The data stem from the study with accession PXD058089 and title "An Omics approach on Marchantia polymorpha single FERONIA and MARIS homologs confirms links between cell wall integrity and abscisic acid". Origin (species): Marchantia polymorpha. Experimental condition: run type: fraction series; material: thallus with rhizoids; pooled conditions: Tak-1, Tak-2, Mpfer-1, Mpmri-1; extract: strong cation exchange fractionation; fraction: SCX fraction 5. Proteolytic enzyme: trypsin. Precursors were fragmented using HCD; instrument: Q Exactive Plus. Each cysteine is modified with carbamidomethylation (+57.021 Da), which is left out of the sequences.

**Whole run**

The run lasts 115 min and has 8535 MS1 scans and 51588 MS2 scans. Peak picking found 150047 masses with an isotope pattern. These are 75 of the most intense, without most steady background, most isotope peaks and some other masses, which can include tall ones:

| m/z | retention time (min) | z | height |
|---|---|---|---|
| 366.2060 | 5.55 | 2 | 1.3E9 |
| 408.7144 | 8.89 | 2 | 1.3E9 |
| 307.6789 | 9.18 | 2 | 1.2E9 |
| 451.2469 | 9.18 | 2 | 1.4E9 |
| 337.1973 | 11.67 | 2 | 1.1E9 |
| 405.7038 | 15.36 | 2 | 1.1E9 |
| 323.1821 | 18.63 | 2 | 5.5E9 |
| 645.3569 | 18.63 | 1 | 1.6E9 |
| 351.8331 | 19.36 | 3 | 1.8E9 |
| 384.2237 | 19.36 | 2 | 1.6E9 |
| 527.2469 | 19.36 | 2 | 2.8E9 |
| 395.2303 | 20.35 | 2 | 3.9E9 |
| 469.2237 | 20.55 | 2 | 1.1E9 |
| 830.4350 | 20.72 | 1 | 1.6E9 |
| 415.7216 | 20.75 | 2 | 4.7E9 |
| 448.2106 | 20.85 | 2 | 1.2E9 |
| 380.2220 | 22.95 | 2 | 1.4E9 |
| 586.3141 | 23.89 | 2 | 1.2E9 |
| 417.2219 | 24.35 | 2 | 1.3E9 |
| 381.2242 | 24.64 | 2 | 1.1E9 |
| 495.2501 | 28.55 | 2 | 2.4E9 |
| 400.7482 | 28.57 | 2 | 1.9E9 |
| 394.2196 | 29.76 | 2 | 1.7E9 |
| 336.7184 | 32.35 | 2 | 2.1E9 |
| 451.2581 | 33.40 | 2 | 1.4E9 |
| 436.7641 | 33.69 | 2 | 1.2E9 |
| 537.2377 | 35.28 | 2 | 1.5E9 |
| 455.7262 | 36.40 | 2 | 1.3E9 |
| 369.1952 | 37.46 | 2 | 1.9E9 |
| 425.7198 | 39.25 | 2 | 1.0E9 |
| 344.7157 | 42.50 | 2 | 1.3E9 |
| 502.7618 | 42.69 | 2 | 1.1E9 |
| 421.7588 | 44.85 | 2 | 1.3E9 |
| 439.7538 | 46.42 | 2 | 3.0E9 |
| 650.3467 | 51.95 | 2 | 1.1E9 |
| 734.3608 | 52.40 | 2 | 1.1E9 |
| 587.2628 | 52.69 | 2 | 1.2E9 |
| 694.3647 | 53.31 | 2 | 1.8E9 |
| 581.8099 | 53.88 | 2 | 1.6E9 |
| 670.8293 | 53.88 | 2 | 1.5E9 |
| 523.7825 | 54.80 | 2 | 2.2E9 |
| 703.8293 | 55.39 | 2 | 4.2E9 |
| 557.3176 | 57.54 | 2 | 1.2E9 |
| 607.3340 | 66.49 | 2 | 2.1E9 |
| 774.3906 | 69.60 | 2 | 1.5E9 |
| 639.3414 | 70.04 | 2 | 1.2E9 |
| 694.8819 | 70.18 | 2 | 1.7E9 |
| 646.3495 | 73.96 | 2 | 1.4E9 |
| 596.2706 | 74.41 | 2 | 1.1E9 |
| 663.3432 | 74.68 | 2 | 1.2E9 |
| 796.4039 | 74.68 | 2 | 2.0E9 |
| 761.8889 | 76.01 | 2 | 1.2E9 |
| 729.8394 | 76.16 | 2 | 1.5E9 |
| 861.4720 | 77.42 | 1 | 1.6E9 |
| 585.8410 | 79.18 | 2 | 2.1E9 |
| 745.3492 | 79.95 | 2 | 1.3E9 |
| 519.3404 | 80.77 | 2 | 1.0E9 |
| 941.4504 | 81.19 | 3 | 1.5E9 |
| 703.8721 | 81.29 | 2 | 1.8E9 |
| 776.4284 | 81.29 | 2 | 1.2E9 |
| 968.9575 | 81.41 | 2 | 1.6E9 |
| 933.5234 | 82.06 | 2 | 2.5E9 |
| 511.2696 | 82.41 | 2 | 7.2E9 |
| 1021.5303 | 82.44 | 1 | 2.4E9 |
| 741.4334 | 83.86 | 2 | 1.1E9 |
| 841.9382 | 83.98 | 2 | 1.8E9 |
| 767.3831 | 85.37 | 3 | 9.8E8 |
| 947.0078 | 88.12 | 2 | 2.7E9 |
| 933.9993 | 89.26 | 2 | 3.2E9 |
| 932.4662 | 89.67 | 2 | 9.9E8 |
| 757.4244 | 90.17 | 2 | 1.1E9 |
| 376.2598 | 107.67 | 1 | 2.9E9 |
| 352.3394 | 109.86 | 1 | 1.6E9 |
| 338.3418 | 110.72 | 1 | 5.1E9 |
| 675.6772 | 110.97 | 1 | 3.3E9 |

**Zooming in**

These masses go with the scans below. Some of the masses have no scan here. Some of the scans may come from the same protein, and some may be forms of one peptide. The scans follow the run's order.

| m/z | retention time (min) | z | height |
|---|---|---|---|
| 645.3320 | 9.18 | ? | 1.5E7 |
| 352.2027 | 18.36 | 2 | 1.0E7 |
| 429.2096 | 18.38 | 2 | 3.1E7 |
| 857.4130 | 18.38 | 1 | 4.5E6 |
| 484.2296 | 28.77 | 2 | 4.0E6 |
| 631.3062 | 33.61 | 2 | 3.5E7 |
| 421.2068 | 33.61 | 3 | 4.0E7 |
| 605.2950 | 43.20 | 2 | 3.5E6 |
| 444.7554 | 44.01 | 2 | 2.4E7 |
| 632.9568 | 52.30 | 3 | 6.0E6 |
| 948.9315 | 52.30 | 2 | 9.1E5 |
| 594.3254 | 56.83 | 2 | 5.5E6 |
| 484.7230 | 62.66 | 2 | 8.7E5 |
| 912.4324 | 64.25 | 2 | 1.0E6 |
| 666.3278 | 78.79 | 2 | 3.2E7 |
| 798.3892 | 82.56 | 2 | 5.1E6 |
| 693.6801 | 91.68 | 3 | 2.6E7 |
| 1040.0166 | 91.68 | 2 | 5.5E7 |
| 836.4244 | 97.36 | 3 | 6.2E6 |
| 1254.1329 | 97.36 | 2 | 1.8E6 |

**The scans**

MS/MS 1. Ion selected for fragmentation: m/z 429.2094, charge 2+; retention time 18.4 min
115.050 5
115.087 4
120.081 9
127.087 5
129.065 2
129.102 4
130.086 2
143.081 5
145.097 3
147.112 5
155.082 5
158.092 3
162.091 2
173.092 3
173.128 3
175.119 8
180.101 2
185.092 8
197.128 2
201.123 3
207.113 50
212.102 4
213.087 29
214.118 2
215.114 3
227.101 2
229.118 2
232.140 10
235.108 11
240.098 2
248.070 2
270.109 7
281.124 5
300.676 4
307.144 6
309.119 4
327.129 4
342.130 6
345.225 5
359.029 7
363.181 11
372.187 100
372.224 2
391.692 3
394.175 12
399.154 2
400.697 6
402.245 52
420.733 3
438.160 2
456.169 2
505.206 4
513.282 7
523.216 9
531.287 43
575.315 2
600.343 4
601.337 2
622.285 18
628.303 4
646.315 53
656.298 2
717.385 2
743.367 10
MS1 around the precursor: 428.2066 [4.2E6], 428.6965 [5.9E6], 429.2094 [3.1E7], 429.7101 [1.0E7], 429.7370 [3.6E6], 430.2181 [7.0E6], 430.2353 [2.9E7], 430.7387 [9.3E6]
Peaks accounted for:
b2 115.050
int(GP-28) 127.087
int(GP) 155.082
y1-17 158.092
y1 175.119
int(PD-28) 185.092
b3 212.102
int(PD) 213.087
y2-17 215.114
y2 232.140
int(GPD) 270.109
b4-18 309.119
b4 327.129
int(PDE) 342.130
y3 345.225
y7-18(2+) 363.181
y7(2+) 372.187
y8-18(2+) 391.692
y8(2+) 400.697
y4 402.245
b5-18 438.160
b5 456.169
y5-18 513.282
y5 531.287
y6-18 628.303
y6 646.315
y7 743.367
Top hit: GGPDEGLGR
Match confidence: 99%
Alternatives: -

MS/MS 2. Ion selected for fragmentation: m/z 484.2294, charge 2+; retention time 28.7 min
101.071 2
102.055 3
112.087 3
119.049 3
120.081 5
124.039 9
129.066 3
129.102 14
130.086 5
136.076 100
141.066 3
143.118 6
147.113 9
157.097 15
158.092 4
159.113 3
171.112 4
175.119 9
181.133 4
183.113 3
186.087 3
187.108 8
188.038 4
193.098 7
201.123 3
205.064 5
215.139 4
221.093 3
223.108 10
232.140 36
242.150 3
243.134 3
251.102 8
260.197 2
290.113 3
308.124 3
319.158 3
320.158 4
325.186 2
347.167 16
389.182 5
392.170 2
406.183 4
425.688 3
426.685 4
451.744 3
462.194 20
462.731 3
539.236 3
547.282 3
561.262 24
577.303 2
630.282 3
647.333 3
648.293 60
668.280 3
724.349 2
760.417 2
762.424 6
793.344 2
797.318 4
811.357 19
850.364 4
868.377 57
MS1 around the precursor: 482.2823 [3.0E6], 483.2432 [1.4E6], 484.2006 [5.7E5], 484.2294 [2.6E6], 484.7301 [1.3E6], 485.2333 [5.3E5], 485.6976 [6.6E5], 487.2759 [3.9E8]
Peaks accounted for:
imm. R-17 112.087
a2 129.102
imm. Y 136.076
b2 157.097
y1-17 158.092
int(SV-28) 159.113
y1 175.119
int(SV) 187.108
int(GY-28) 193.098
int(GY) 221.093
int(YS-28) 223.108
y2 232.140
int(YS) 251.102
int(GYS-18) 290.113
int(GYS) 308.124
b3 320.158
y3 347.167
b4-18 389.182
y7(2+) 406.183
y8-18(2+) 425.688
y4 462.194
y5 561.262
y6-18 630.282
y6 648.293
y7 811.357
y8-18 850.364
y8 868.377
Top hit: VGYSVDDGR
Match confidence: 99%
Alternatives: -

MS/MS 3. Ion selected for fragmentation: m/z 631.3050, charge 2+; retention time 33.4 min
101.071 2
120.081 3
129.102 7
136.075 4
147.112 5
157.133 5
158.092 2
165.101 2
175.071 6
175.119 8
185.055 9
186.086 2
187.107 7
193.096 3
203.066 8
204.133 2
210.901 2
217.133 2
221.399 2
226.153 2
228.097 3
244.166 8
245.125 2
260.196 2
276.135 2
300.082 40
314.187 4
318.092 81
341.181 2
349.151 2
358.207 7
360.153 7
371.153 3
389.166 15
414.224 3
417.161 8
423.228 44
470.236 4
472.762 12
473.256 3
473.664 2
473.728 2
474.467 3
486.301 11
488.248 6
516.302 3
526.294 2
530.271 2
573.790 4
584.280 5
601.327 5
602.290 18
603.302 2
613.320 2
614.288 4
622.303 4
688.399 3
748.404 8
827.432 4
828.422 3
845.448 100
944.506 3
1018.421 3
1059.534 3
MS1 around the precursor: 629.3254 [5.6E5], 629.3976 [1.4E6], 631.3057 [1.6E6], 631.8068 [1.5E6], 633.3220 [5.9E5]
Peaks accounted for:
imm. F 120.081
y1-18 129.102
y1 147.112
a2 175.071
b2-18 185.055
b2 203.066
int(PF-28) 217.133
y2-18 226.153
y2 244.166
int(PF) 245.125
b3-18 300.082
b3 318.092
y3-17 341.181
y3 358.207
int(PFD) 360.153
a4 389.166
y7-18(2+) 414.224
b4 417.161
y7(2+) 423.228
y8(2+) 472.762
y4 486.301
int(PFDK) 488.248
y9(2+) 530.271
y10(2+) 573.790
y5 601.327
int(PFDKN) 602.290
p-18(2+) 622.303
y6 748.404
y7-18 827.432
y7-17 828.422
y7 845.448
y9 1059.534
Top hit: DSDVPFDKNPK
Match confidence: 99%
Alternatives: -

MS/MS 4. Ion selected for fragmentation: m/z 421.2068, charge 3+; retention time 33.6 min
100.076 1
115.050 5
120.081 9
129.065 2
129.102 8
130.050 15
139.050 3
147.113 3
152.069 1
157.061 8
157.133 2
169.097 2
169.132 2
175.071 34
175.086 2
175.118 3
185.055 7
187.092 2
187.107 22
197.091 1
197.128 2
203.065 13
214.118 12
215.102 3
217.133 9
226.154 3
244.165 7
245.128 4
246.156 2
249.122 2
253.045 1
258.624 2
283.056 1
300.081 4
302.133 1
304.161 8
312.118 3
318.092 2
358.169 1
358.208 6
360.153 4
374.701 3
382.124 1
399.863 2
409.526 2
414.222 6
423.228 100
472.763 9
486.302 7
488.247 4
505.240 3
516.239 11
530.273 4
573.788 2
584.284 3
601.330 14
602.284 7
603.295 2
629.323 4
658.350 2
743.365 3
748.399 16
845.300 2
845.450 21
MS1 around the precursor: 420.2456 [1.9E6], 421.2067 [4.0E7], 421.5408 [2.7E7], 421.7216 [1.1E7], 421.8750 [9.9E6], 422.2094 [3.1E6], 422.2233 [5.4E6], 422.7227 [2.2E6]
The same neutral mass as scan 3, at another charge and at about the same time. Shared peaks include scan 3's y4, y5, y6, y7, y7(2+), y8(2+), y9(2+) and y10(2+).
Peaks accounted for:
imm. F 120.081
y1-18 129.102
y1 147.113
int(VP-28) 169.132
a2 175.071
b2-18 185.055
int(DV-28) 187.107
int(VP) 197.128
b2 203.065
int(DV) 215.102
int(PF-28) 217.133
y2-18 226.154
y2 244.165
int(PF) 245.128
b3-18 300.081
int(SDV) 302.133
b3 318.092
int(DKN) 358.169
y3 358.208
int(PFD) 360.153
y6(2+) 374.701
y7-18(2+) 414.222
y7(2+) 423.228
y8(2+) 472.763
y4 486.302
int(PFDK) 488.247
int(FDKN) 505.240
y9(2+) 530.273
y10(2+) 573.788
y5 601.330
y6 748.399
y7 845.450
Top hit: DSDVPFDKNPK
Match confidence: 99%
Alternatives: -

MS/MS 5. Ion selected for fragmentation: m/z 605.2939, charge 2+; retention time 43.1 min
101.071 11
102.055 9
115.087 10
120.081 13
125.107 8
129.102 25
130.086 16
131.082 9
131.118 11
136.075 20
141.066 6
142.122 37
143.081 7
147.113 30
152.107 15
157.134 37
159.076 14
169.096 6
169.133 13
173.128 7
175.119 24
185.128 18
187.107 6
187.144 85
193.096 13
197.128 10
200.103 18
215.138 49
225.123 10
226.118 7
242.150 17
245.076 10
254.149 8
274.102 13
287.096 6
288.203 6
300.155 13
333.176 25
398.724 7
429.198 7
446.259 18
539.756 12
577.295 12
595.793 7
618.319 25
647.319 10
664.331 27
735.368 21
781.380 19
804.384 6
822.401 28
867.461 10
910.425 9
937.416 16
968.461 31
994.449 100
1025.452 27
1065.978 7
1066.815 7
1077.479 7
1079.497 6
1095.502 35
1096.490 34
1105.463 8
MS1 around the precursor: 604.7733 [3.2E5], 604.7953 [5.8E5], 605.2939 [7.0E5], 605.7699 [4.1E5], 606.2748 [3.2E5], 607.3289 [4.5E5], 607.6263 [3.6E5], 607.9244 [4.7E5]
Peaks accounted for:
imm. E 102.055
y1-18 129.102
y1-17 130.086
int(TG-28) 131.082
int(TG-18) 141.066
y1 147.113
int(TG) 159.076
a2 187.144
b2-18 197.128
b2 215.138
b3-18 254.149
int(TGD) 274.102
int(LGE) 300.155
y3 333.176
y4 446.259
y5 577.295
p-18(2+) 595.793
y6 664.331
y7 735.368
y8-18 804.384
y8 822.401
y9 937.416
y10 994.449
y11-18 1077.479
y11 1095.502
Top hit: LTGDSASMLGEK isolated at M+1
Match confidence: 99%
Alternatives: -

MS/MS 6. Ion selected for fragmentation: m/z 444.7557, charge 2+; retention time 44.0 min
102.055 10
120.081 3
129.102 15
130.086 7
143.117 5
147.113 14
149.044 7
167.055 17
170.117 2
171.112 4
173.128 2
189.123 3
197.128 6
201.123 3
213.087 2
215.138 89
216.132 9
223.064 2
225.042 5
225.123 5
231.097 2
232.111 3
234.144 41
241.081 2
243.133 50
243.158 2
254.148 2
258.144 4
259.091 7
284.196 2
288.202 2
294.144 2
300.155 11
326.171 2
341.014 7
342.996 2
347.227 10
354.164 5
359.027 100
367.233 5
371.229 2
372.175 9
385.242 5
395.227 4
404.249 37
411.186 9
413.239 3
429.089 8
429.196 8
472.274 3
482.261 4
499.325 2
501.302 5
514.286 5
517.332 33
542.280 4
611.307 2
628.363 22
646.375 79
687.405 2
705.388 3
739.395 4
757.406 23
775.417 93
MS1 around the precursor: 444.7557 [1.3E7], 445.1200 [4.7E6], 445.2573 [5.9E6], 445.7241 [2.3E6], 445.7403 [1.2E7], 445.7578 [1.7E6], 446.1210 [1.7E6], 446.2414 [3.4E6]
Peaks accounted for:
imm. E 102.055
y1-18 129.102
y1-17 130.086
int(LG-28) 143.117
y1 147.113
int(LG) 171.112
int(LS-28) 173.128
int(LS) 201.123
a2 215.138
y2-18 216.132
b2-18 225.123
int(EE-28) 231.097
y2 234.144
int(EE-18) 241.081
b2 243.133
int(GLS) 258.144
int(EE) 259.091
int(LGL) 284.196
int(ELG) 300.155
y3 347.227
b3-18 354.164
int(LGLS) 371.229
b3 372.175
y4 404.249
int(ELGL) 413.239
int(EELG) 429.196
y5-18 499.325
a5 514.286
y5 517.332
b5 542.280
y6-18 628.363
y6 646.375
y7-18 757.406
y7 775.417
Top hit: IEELGLSK
Match confidence: 99%
Alternatives: -

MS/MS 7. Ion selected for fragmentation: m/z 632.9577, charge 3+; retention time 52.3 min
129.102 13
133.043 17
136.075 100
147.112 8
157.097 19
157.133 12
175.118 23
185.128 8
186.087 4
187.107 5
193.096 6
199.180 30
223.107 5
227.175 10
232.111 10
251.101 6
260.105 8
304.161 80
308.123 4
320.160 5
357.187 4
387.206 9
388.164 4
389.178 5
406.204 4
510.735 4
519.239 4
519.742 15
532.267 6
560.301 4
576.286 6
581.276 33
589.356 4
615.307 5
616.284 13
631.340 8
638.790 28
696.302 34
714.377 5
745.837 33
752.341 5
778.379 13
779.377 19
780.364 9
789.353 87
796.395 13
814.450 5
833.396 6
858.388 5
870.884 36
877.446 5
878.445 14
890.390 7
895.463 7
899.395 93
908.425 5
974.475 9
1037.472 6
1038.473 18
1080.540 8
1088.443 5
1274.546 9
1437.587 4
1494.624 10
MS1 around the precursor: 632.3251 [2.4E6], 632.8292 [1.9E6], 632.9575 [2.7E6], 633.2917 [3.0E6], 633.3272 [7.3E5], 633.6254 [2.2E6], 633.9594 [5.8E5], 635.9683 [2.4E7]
Compared with scan 2, this peptide measures about 929.41 Da heavier. The peaks in common include that scan's b2, b3 and y1. Shifted by that mass, divided by the ion's charge: scan 2's y7(2+) to 870.884 (y15(2+) here).
Peaks accounted for:
a2 129.102
imm. Y 136.075
b2 157.097
y1 175.118
int(SV) 187.107
int(YS-28) 223.107
int(YS) 251.101
y2 304.161
int(GYS) 308.123
b3 320.160
b4-18 389.178
y4 532.267
y10(2+) 581.276
y11(2+) 638.790
y12(2+) 696.302
y13(2+) 745.837
y14(2+) 789.353
y7 833.396
y15(2+) 870.884
y16-18(2+) 890.390
y16(2+) 899.395
Top hit: VGYSVDDGRDATELDER
Match confidence: 99%
Alternatives: -
Further peaks fit a co-eluting peptide: LLCVM[+15.9949]AGEGAVK, charge 2, m/z 632.32; its peaks: y1 147.112, b2 227.175, b3 387.206, y6 560.301, y7 631.340, y8 778.379, y9 877.446, y10 1037.472

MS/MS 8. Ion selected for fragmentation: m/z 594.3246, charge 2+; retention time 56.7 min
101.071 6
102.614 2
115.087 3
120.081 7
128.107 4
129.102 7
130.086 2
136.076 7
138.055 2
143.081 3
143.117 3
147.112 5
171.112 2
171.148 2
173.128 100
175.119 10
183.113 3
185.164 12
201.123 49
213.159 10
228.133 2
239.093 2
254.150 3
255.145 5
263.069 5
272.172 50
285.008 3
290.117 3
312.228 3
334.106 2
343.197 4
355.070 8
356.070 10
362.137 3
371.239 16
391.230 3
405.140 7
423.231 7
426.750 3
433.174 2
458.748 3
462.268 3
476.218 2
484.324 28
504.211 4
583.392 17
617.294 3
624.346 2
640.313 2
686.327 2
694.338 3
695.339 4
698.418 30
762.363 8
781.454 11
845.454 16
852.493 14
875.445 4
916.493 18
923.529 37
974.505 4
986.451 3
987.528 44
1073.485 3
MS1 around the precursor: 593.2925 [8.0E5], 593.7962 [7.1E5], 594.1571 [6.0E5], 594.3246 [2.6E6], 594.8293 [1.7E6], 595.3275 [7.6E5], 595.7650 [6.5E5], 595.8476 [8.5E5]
Peaks accounted for:
int(AA-28) 115.087
int(AA) 143.081
int(VA-28) 143.117
int(VA) 171.112
a2 173.128
y1 175.119
b2-18 183.113
int(VL-28) 185.164
b2 201.123
int(VL) 213.159
b3-18 254.150
y2-17 255.145
int(M[+15.9949]D) 263.069
y2 272.172
int(AAM[+15.9949]) 290.117
int(VLV) 312.228
int(AM[+15.9949]D) 334.106
b4 343.197
int(M[+15.9949]DV) 362.137
y3 371.239
y7-64(2+) 391.230
int(AAM[+15.9949]D) 405.140
y7(2+) 423.231
y8-64(2+) 426.750
int(AM[+15.9949]DV) 433.174
y8(2+) 458.748
y4 484.324
y5 583.392
y6 698.418
y7-64 781.454
y7 845.454
y8-64 852.493
y9-64 923.529
y9 987.528
Top hit: TVAAM[+15.9949]DVLVPR
Match confidence: 99%
Alternatives: -

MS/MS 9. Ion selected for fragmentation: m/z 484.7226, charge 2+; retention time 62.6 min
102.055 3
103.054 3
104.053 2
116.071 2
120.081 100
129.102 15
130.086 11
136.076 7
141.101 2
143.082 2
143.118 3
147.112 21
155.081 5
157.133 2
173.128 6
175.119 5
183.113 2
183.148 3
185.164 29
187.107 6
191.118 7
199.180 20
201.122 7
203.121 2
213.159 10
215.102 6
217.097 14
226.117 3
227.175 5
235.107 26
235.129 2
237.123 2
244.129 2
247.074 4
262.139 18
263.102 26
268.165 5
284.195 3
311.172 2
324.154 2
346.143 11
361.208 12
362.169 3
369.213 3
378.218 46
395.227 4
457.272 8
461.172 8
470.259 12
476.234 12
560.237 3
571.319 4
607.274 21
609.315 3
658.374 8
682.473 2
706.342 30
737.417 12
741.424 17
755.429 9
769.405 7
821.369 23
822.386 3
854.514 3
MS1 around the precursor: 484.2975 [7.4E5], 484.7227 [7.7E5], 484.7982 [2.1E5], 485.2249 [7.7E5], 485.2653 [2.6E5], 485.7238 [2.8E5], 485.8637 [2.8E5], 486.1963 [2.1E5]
Peaks accounted for:
imm. M 104.053
imm. F 120.081
y1-18 129.102
y1-17 130.086
y1 147.112
int(DV-28) 187.107
int(DV) 215.102
a2 235.107
y2-18 244.129
int(MD) 247.074
y2 262.139
b2 263.102
int(DVM) 346.143
y3 361.208
b3 362.169
int(DVMD) 461.172
y4 476.234
y5 607.274
y6 706.342
y7 821.369
Top hit: FDVMDVDK
Match confidence: 99%
Alternatives: -
Further peaks fit a co-eluting peptide: LLGLNPNVK, charge 2, m/z 484.30; its peaks: b2 227.175, b3 284.195, y4 457.272, y5 571.319, y7 741.424

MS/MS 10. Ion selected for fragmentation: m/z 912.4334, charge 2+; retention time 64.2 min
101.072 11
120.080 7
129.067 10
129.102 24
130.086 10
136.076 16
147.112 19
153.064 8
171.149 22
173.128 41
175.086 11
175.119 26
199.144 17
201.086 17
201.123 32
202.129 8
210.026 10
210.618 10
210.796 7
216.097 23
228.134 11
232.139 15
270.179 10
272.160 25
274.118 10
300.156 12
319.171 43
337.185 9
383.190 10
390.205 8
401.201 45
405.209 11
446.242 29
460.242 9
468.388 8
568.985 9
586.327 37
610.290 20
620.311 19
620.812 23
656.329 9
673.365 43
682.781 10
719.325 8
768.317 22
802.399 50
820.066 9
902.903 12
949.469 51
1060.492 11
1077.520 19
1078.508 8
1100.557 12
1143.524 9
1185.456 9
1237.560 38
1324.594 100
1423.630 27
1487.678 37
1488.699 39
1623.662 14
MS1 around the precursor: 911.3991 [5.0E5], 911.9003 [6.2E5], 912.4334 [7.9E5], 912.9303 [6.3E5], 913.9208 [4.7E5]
Peaks accounted for:
imm. Q 101.072
imm. F 120.080
a2 173.128
y1 175.119
int(AE) 201.086
b2 201.123
y2 232.139
b3 272.160
int(VAE) 300.156
y3 319.171
b4-18 383.190
b4 401.201
y6 586.327
y7-17 656.329
y7 673.365
y8 802.399
y9 949.469
y10-17 1060.492
y10 1077.520
y11 1237.560
y12 1324.594
b14-18 1487.678
Top hit: TVAEVSCQFESPAVSGR
Match confidence: 99%
Alternatives: -

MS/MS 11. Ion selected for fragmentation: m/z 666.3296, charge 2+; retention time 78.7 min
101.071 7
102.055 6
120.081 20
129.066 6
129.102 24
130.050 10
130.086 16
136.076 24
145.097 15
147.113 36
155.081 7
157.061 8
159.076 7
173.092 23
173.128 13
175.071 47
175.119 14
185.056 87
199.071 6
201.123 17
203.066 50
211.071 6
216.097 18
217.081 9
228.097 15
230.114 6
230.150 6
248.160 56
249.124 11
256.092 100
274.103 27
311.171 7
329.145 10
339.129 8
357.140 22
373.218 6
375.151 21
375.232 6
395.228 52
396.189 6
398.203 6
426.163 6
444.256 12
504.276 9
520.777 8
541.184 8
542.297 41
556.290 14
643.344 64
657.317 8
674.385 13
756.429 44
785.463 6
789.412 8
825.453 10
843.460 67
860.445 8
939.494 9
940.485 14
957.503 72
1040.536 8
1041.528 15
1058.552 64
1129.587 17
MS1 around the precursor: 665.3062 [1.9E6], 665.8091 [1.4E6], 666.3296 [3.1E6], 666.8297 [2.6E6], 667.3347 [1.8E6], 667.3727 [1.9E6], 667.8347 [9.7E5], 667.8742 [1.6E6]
Peaks accounted for:
imm. F 120.081
y1-18 129.102
y1-17 130.086
int(AT-28) 145.097
y1 147.113
int(AT-18) 155.081
int(SA) 159.076
int(AT) 173.092
int(SL-28) 173.128
a2 175.071
b2-18 185.056
int(SL) 201.123
b2 203.066
int(TN) 216.097
y2-18 230.150
y2 248.160
int(TF) 249.124
b3-18 256.092
b3 274.103
b4-18 357.140
b4 375.151
y3 395.228
int(TFF) 396.189
y9-18(2+) 520.777
y4 542.297
y10-18(2+) 556.290
y5 643.344
p-18(2+) 657.317
y6 756.429
y7-18 825.453
y7 843.460
y8-18 939.494
y8-17 940.485
y8 957.503
y9-18 1040.536
y9-17 1041.528
y9 1058.552
y10 1129.587
Top hit: DSATNSLTFFTK
Match confidence: 99%
Alternatives: -

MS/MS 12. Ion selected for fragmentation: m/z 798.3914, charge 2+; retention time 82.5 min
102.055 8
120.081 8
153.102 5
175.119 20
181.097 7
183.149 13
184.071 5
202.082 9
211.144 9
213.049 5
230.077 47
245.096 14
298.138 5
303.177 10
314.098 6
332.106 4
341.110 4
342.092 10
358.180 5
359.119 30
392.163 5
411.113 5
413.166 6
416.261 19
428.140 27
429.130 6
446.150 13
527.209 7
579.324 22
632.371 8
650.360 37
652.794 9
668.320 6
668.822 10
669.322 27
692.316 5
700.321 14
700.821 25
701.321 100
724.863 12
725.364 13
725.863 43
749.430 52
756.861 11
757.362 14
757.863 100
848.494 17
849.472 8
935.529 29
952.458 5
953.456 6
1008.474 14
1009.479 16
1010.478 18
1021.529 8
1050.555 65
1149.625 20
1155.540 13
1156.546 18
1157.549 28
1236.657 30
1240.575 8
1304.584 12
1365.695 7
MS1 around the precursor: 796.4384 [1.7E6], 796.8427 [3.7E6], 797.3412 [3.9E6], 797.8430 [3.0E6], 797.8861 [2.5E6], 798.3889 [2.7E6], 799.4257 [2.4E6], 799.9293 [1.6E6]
Peaks accounted for:
imm. E 102.055
y1 175.119
a2 202.082
b2-17 213.049
b2 230.077
y2 303.177
int(DES-18) 314.098
int(DES) 332.106
b3-18 341.110
b3-17 342.092
b3 359.119
y3 416.261
b4-18 428.140
b4 446.150
b5-18 527.209
y4 579.324
y5 650.360
y6 749.430
y7 848.494
y8 935.529
y9 1050.555
y10 1149.625
y11 1236.657
y12 1365.695
Top hit: NDESVDSVVAYLQR isolated at M+1
Match confidence: 99%
Alternatives: -

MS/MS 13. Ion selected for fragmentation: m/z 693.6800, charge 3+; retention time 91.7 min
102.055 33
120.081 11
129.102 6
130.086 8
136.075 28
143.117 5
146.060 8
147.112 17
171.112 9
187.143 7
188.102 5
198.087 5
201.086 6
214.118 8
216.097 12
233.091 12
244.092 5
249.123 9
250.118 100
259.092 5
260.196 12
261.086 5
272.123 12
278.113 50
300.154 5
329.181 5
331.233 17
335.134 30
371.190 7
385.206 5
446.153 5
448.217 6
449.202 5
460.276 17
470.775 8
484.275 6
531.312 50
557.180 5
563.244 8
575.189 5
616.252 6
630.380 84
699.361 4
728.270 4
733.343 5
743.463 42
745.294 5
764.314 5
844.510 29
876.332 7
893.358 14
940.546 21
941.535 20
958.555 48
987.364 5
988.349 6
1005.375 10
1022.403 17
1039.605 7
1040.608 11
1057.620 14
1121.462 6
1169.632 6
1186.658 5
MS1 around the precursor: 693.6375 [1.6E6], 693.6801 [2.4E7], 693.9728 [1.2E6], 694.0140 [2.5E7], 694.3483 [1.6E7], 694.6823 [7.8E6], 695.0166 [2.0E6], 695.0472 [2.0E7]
Peaks accounted for:
imm. E 102.055
y1-18 129.102
y1-17 130.086
imm. Y 136.075
int(GL-28) 143.117
y1 147.112
int(GL) 171.112
int(NT-28) 188.102
int(NT-18) 198.087
int(AE) 201.086
int(VN) 214.118
int(NT) 216.097
int(NE) 244.092
a2 250.118
int(EE) 259.092
y2 260.196
b2-17 261.086
int(AEA) 272.123
b2 278.113
int(VAE) 300.154
int(NTL) 329.181
y3 331.233
b3 335.134
int(VAEA) 371.190
int(AEAL) 385.206
int(DSNE) 446.153
b4 448.217
int(YGLD) 449.202
y4 460.276
y9-18(2+) 470.775
y5 531.312
b5 563.244
y6 630.380
y7 743.463
b7 764.314
y8 844.510
b8-17 876.332
b8 893.358
y9-18 940.546
y9-17 941.535
y9 958.555
b9-17 1005.375
b9 1022.403
y10-18 1039.605
y10 1057.620
b10 1121.462
y11-17 1169.632
y11 1186.658
Top hit: NYGLDSNEEVNTLVAEALK
Match confidence: 99%
Alternatives: -

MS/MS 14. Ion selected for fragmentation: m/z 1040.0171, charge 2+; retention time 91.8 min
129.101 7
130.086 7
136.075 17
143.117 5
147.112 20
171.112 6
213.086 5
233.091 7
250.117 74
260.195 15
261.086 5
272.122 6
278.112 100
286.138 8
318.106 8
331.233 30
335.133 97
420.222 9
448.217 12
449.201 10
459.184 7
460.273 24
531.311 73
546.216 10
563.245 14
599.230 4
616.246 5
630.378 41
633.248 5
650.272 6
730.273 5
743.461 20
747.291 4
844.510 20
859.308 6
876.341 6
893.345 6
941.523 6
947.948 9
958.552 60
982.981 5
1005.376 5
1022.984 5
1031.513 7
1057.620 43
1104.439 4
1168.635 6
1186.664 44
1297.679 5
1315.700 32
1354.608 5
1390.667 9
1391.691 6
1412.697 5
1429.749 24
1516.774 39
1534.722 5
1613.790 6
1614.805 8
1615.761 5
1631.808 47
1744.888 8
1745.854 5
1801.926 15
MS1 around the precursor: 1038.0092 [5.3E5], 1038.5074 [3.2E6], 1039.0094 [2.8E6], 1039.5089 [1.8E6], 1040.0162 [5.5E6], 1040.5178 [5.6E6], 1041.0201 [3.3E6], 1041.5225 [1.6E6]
The same neutral mass as scan 13, at another charge and at about the same time. Shared peaks include scan 13's y4, y5, y6, y7, y8, y9, y10 and y11.
Peaks accounted for:
y1-18 129.101
y1-17 130.086
imm. Y 136.075
int(GL-28) 143.117
y1 147.112
int(GL) 171.112
a2 250.117
y2 260.195
b2-17 261.086
int(AEA) 272.122
b2 278.112
int(GLD) 286.138
b3-17 318.106
y3 331.233
b3 335.133
a4 420.222
b4 448.217
int(YGLD) 449.201
y4 460.273
y5 531.311
b5-17 546.216
b5 563.245
y6 630.378
b6-17 633.248
b6 650.272
y7 743.461
b7-17 747.291
y8 844.510
b8-17 876.341
y9-17 941.523
y9 958.552
y18(2+) 982.981
b9-17 1005.376
y10 1057.620
b10-17 1104.439
y11 1186.664
y12 1315.700
y13 1429.749
y14 1516.774
y15-18 1613.790
y15-18 13C 1614.805
y15 1631.808
y16 1744.888
Top hit: NYGLDSNEEVNTLVAEALK
Match confidence: 99%
Alternatives: -

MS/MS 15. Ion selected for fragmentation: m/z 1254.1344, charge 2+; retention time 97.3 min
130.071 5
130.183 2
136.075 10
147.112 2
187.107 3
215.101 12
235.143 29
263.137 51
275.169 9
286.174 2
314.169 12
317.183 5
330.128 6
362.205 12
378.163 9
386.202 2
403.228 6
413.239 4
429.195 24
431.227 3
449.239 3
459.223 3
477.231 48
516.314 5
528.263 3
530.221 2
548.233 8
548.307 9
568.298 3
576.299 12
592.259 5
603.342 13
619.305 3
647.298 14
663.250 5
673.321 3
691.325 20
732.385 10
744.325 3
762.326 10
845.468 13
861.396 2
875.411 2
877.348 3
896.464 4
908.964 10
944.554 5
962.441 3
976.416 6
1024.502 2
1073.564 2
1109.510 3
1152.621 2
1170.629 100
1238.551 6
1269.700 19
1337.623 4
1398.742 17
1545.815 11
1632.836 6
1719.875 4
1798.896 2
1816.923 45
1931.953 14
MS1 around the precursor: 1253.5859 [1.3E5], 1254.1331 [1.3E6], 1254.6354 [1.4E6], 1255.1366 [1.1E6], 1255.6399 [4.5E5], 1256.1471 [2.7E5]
Peaks accounted for:
imm. Y 136.075
y1 147.112
int(VD-28) 187.107
int(VD) 215.101
a2 235.143
b2 263.137
y3 275.169
int(VVD) 314.169
int(DVD) 330.128
b3 362.205
y4-17 386.202
y4 403.228
int(VVDV) 413.239
int(VDVD) 429.195
a4 449.239
b4-18 459.223
b4 477.231
y5 516.314
int(PSSFE) 548.233
a5 548.307
int(PEVLE) 568.298
b5 576.299
y6 603.342
int(PSSFEV) 647.298
b6-18 673.321
b6 691.325
y7 732.385
y8 845.468
b8 875.411
y17(2+) 908.964
b9 962.441
b10 1109.510
y11-18 1152.621
y11 1170.629
b11 1238.551
y12 1269.700
b12 1337.623
y13 1398.742
y14 1545.815
y15 1632.836
y16 1719.875
y17 1816.923
y18 1931.953
Top hit: YVVDVDPSSFEVPEVLESLQGAK
Match confidence: 99%
Alternatives: -

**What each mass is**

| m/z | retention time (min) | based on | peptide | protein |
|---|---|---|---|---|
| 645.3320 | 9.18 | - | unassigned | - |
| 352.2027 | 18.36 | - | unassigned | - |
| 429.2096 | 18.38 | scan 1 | GGPDEGLGR | asparagine--tRNA ligase (A0AAF6BS79) |
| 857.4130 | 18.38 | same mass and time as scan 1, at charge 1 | GGPDEGLGR | asparagine--tRNA ligase (A0AAF6BS79) |
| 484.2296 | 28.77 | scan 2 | VGYSVDDGR | Phosphoglycerate kinase (A0AAF6BYG4) |
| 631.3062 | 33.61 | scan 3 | DSDVPFDKNPK | Globin domain-containing protein (A0A176WAN9) |
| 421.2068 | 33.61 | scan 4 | DSDVPFDKNPK | Globin domain-containing protein (A0A176WAN9) |
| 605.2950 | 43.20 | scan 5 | LTGDSASMLGEK isolated at M+1 | Globin domain-containing protein (A0A176WAN9) |
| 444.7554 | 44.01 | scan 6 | IEELGLSK | asparagine--tRNA ligase (A0AAF6BS79) |
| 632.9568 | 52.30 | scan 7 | VGYSVDDGRDATELDER | Phosphoglycerate kinase (A0AAF6BYG4) |
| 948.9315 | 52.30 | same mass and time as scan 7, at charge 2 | VGYSVDDGRDATELDER | Phosphoglycerate kinase (A0AAF6BYG4) |
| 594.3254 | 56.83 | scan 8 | TVAAM[+15.9949]DVLVPR | asparagine--tRNA ligase (A0AAF6BS79) |
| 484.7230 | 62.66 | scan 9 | FDVMDVDK | FHA domain-containing protein (A0AAF6ALB1) |
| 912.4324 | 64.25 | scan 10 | TVAEVSCQFESPAVSGR | FHA domain-containing protein (A0AAF6ALB1) |
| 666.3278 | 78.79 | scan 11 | DSATNSLTFFTK | Globin domain-containing protein (A0A176WAN9) |
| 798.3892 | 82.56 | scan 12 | NDESVDSVVAYLQR isolated at M+1 | Phosphoglycerate kinase (A0AAF6BYG4) |
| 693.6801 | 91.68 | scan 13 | NYGLDSNEEVNTLVAEALK | UspA domain-containing protein (A0A176VP92) |
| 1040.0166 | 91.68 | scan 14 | NYGLDSNEEVNTLVAEALK | UspA domain-containing protein (A0A176VP92) |
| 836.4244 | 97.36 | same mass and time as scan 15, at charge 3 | YVVDVDPSSFEVPEVLESLQGAK | Phosphoglycerate kinase (A0AAF6BYG4) |
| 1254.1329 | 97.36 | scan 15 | YVVDVDPSSFEVPEVLESLQGAK | Phosphoglycerate kinase (A0AAF6BYG4) |

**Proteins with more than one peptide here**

- Scans 1, 6 and 8: 3 peptides of asparagine--tRNA ligase (Mp_6g15140, A0AAF6BS79). These scans cover residues 167-175, 546-556 and 577-584 of its 636 residues.
- Scans 2, 7, 12 and 15: 4 peptides of Phosphoglycerate kinase (Mp_7g11540, A0AAF6BYG4). These scans cover residues 17-33, 105-118 and 342-364 of its 468 residues.
- Scans 3, 4, 5 and 11: 3 peptides of Globin domain-containing protein (AXG93_1112s1260, A0A176WAN9). These scans cover residues 24-35, 52-62 and 73-84 of its 172 residues.
- Scans 9 and 10: 2 peptides of FHA domain-containing protein (Mp_1g04060, A0AAF6ALB1). These scans cover residues 105-121 and 741-748 of its 1035 residues.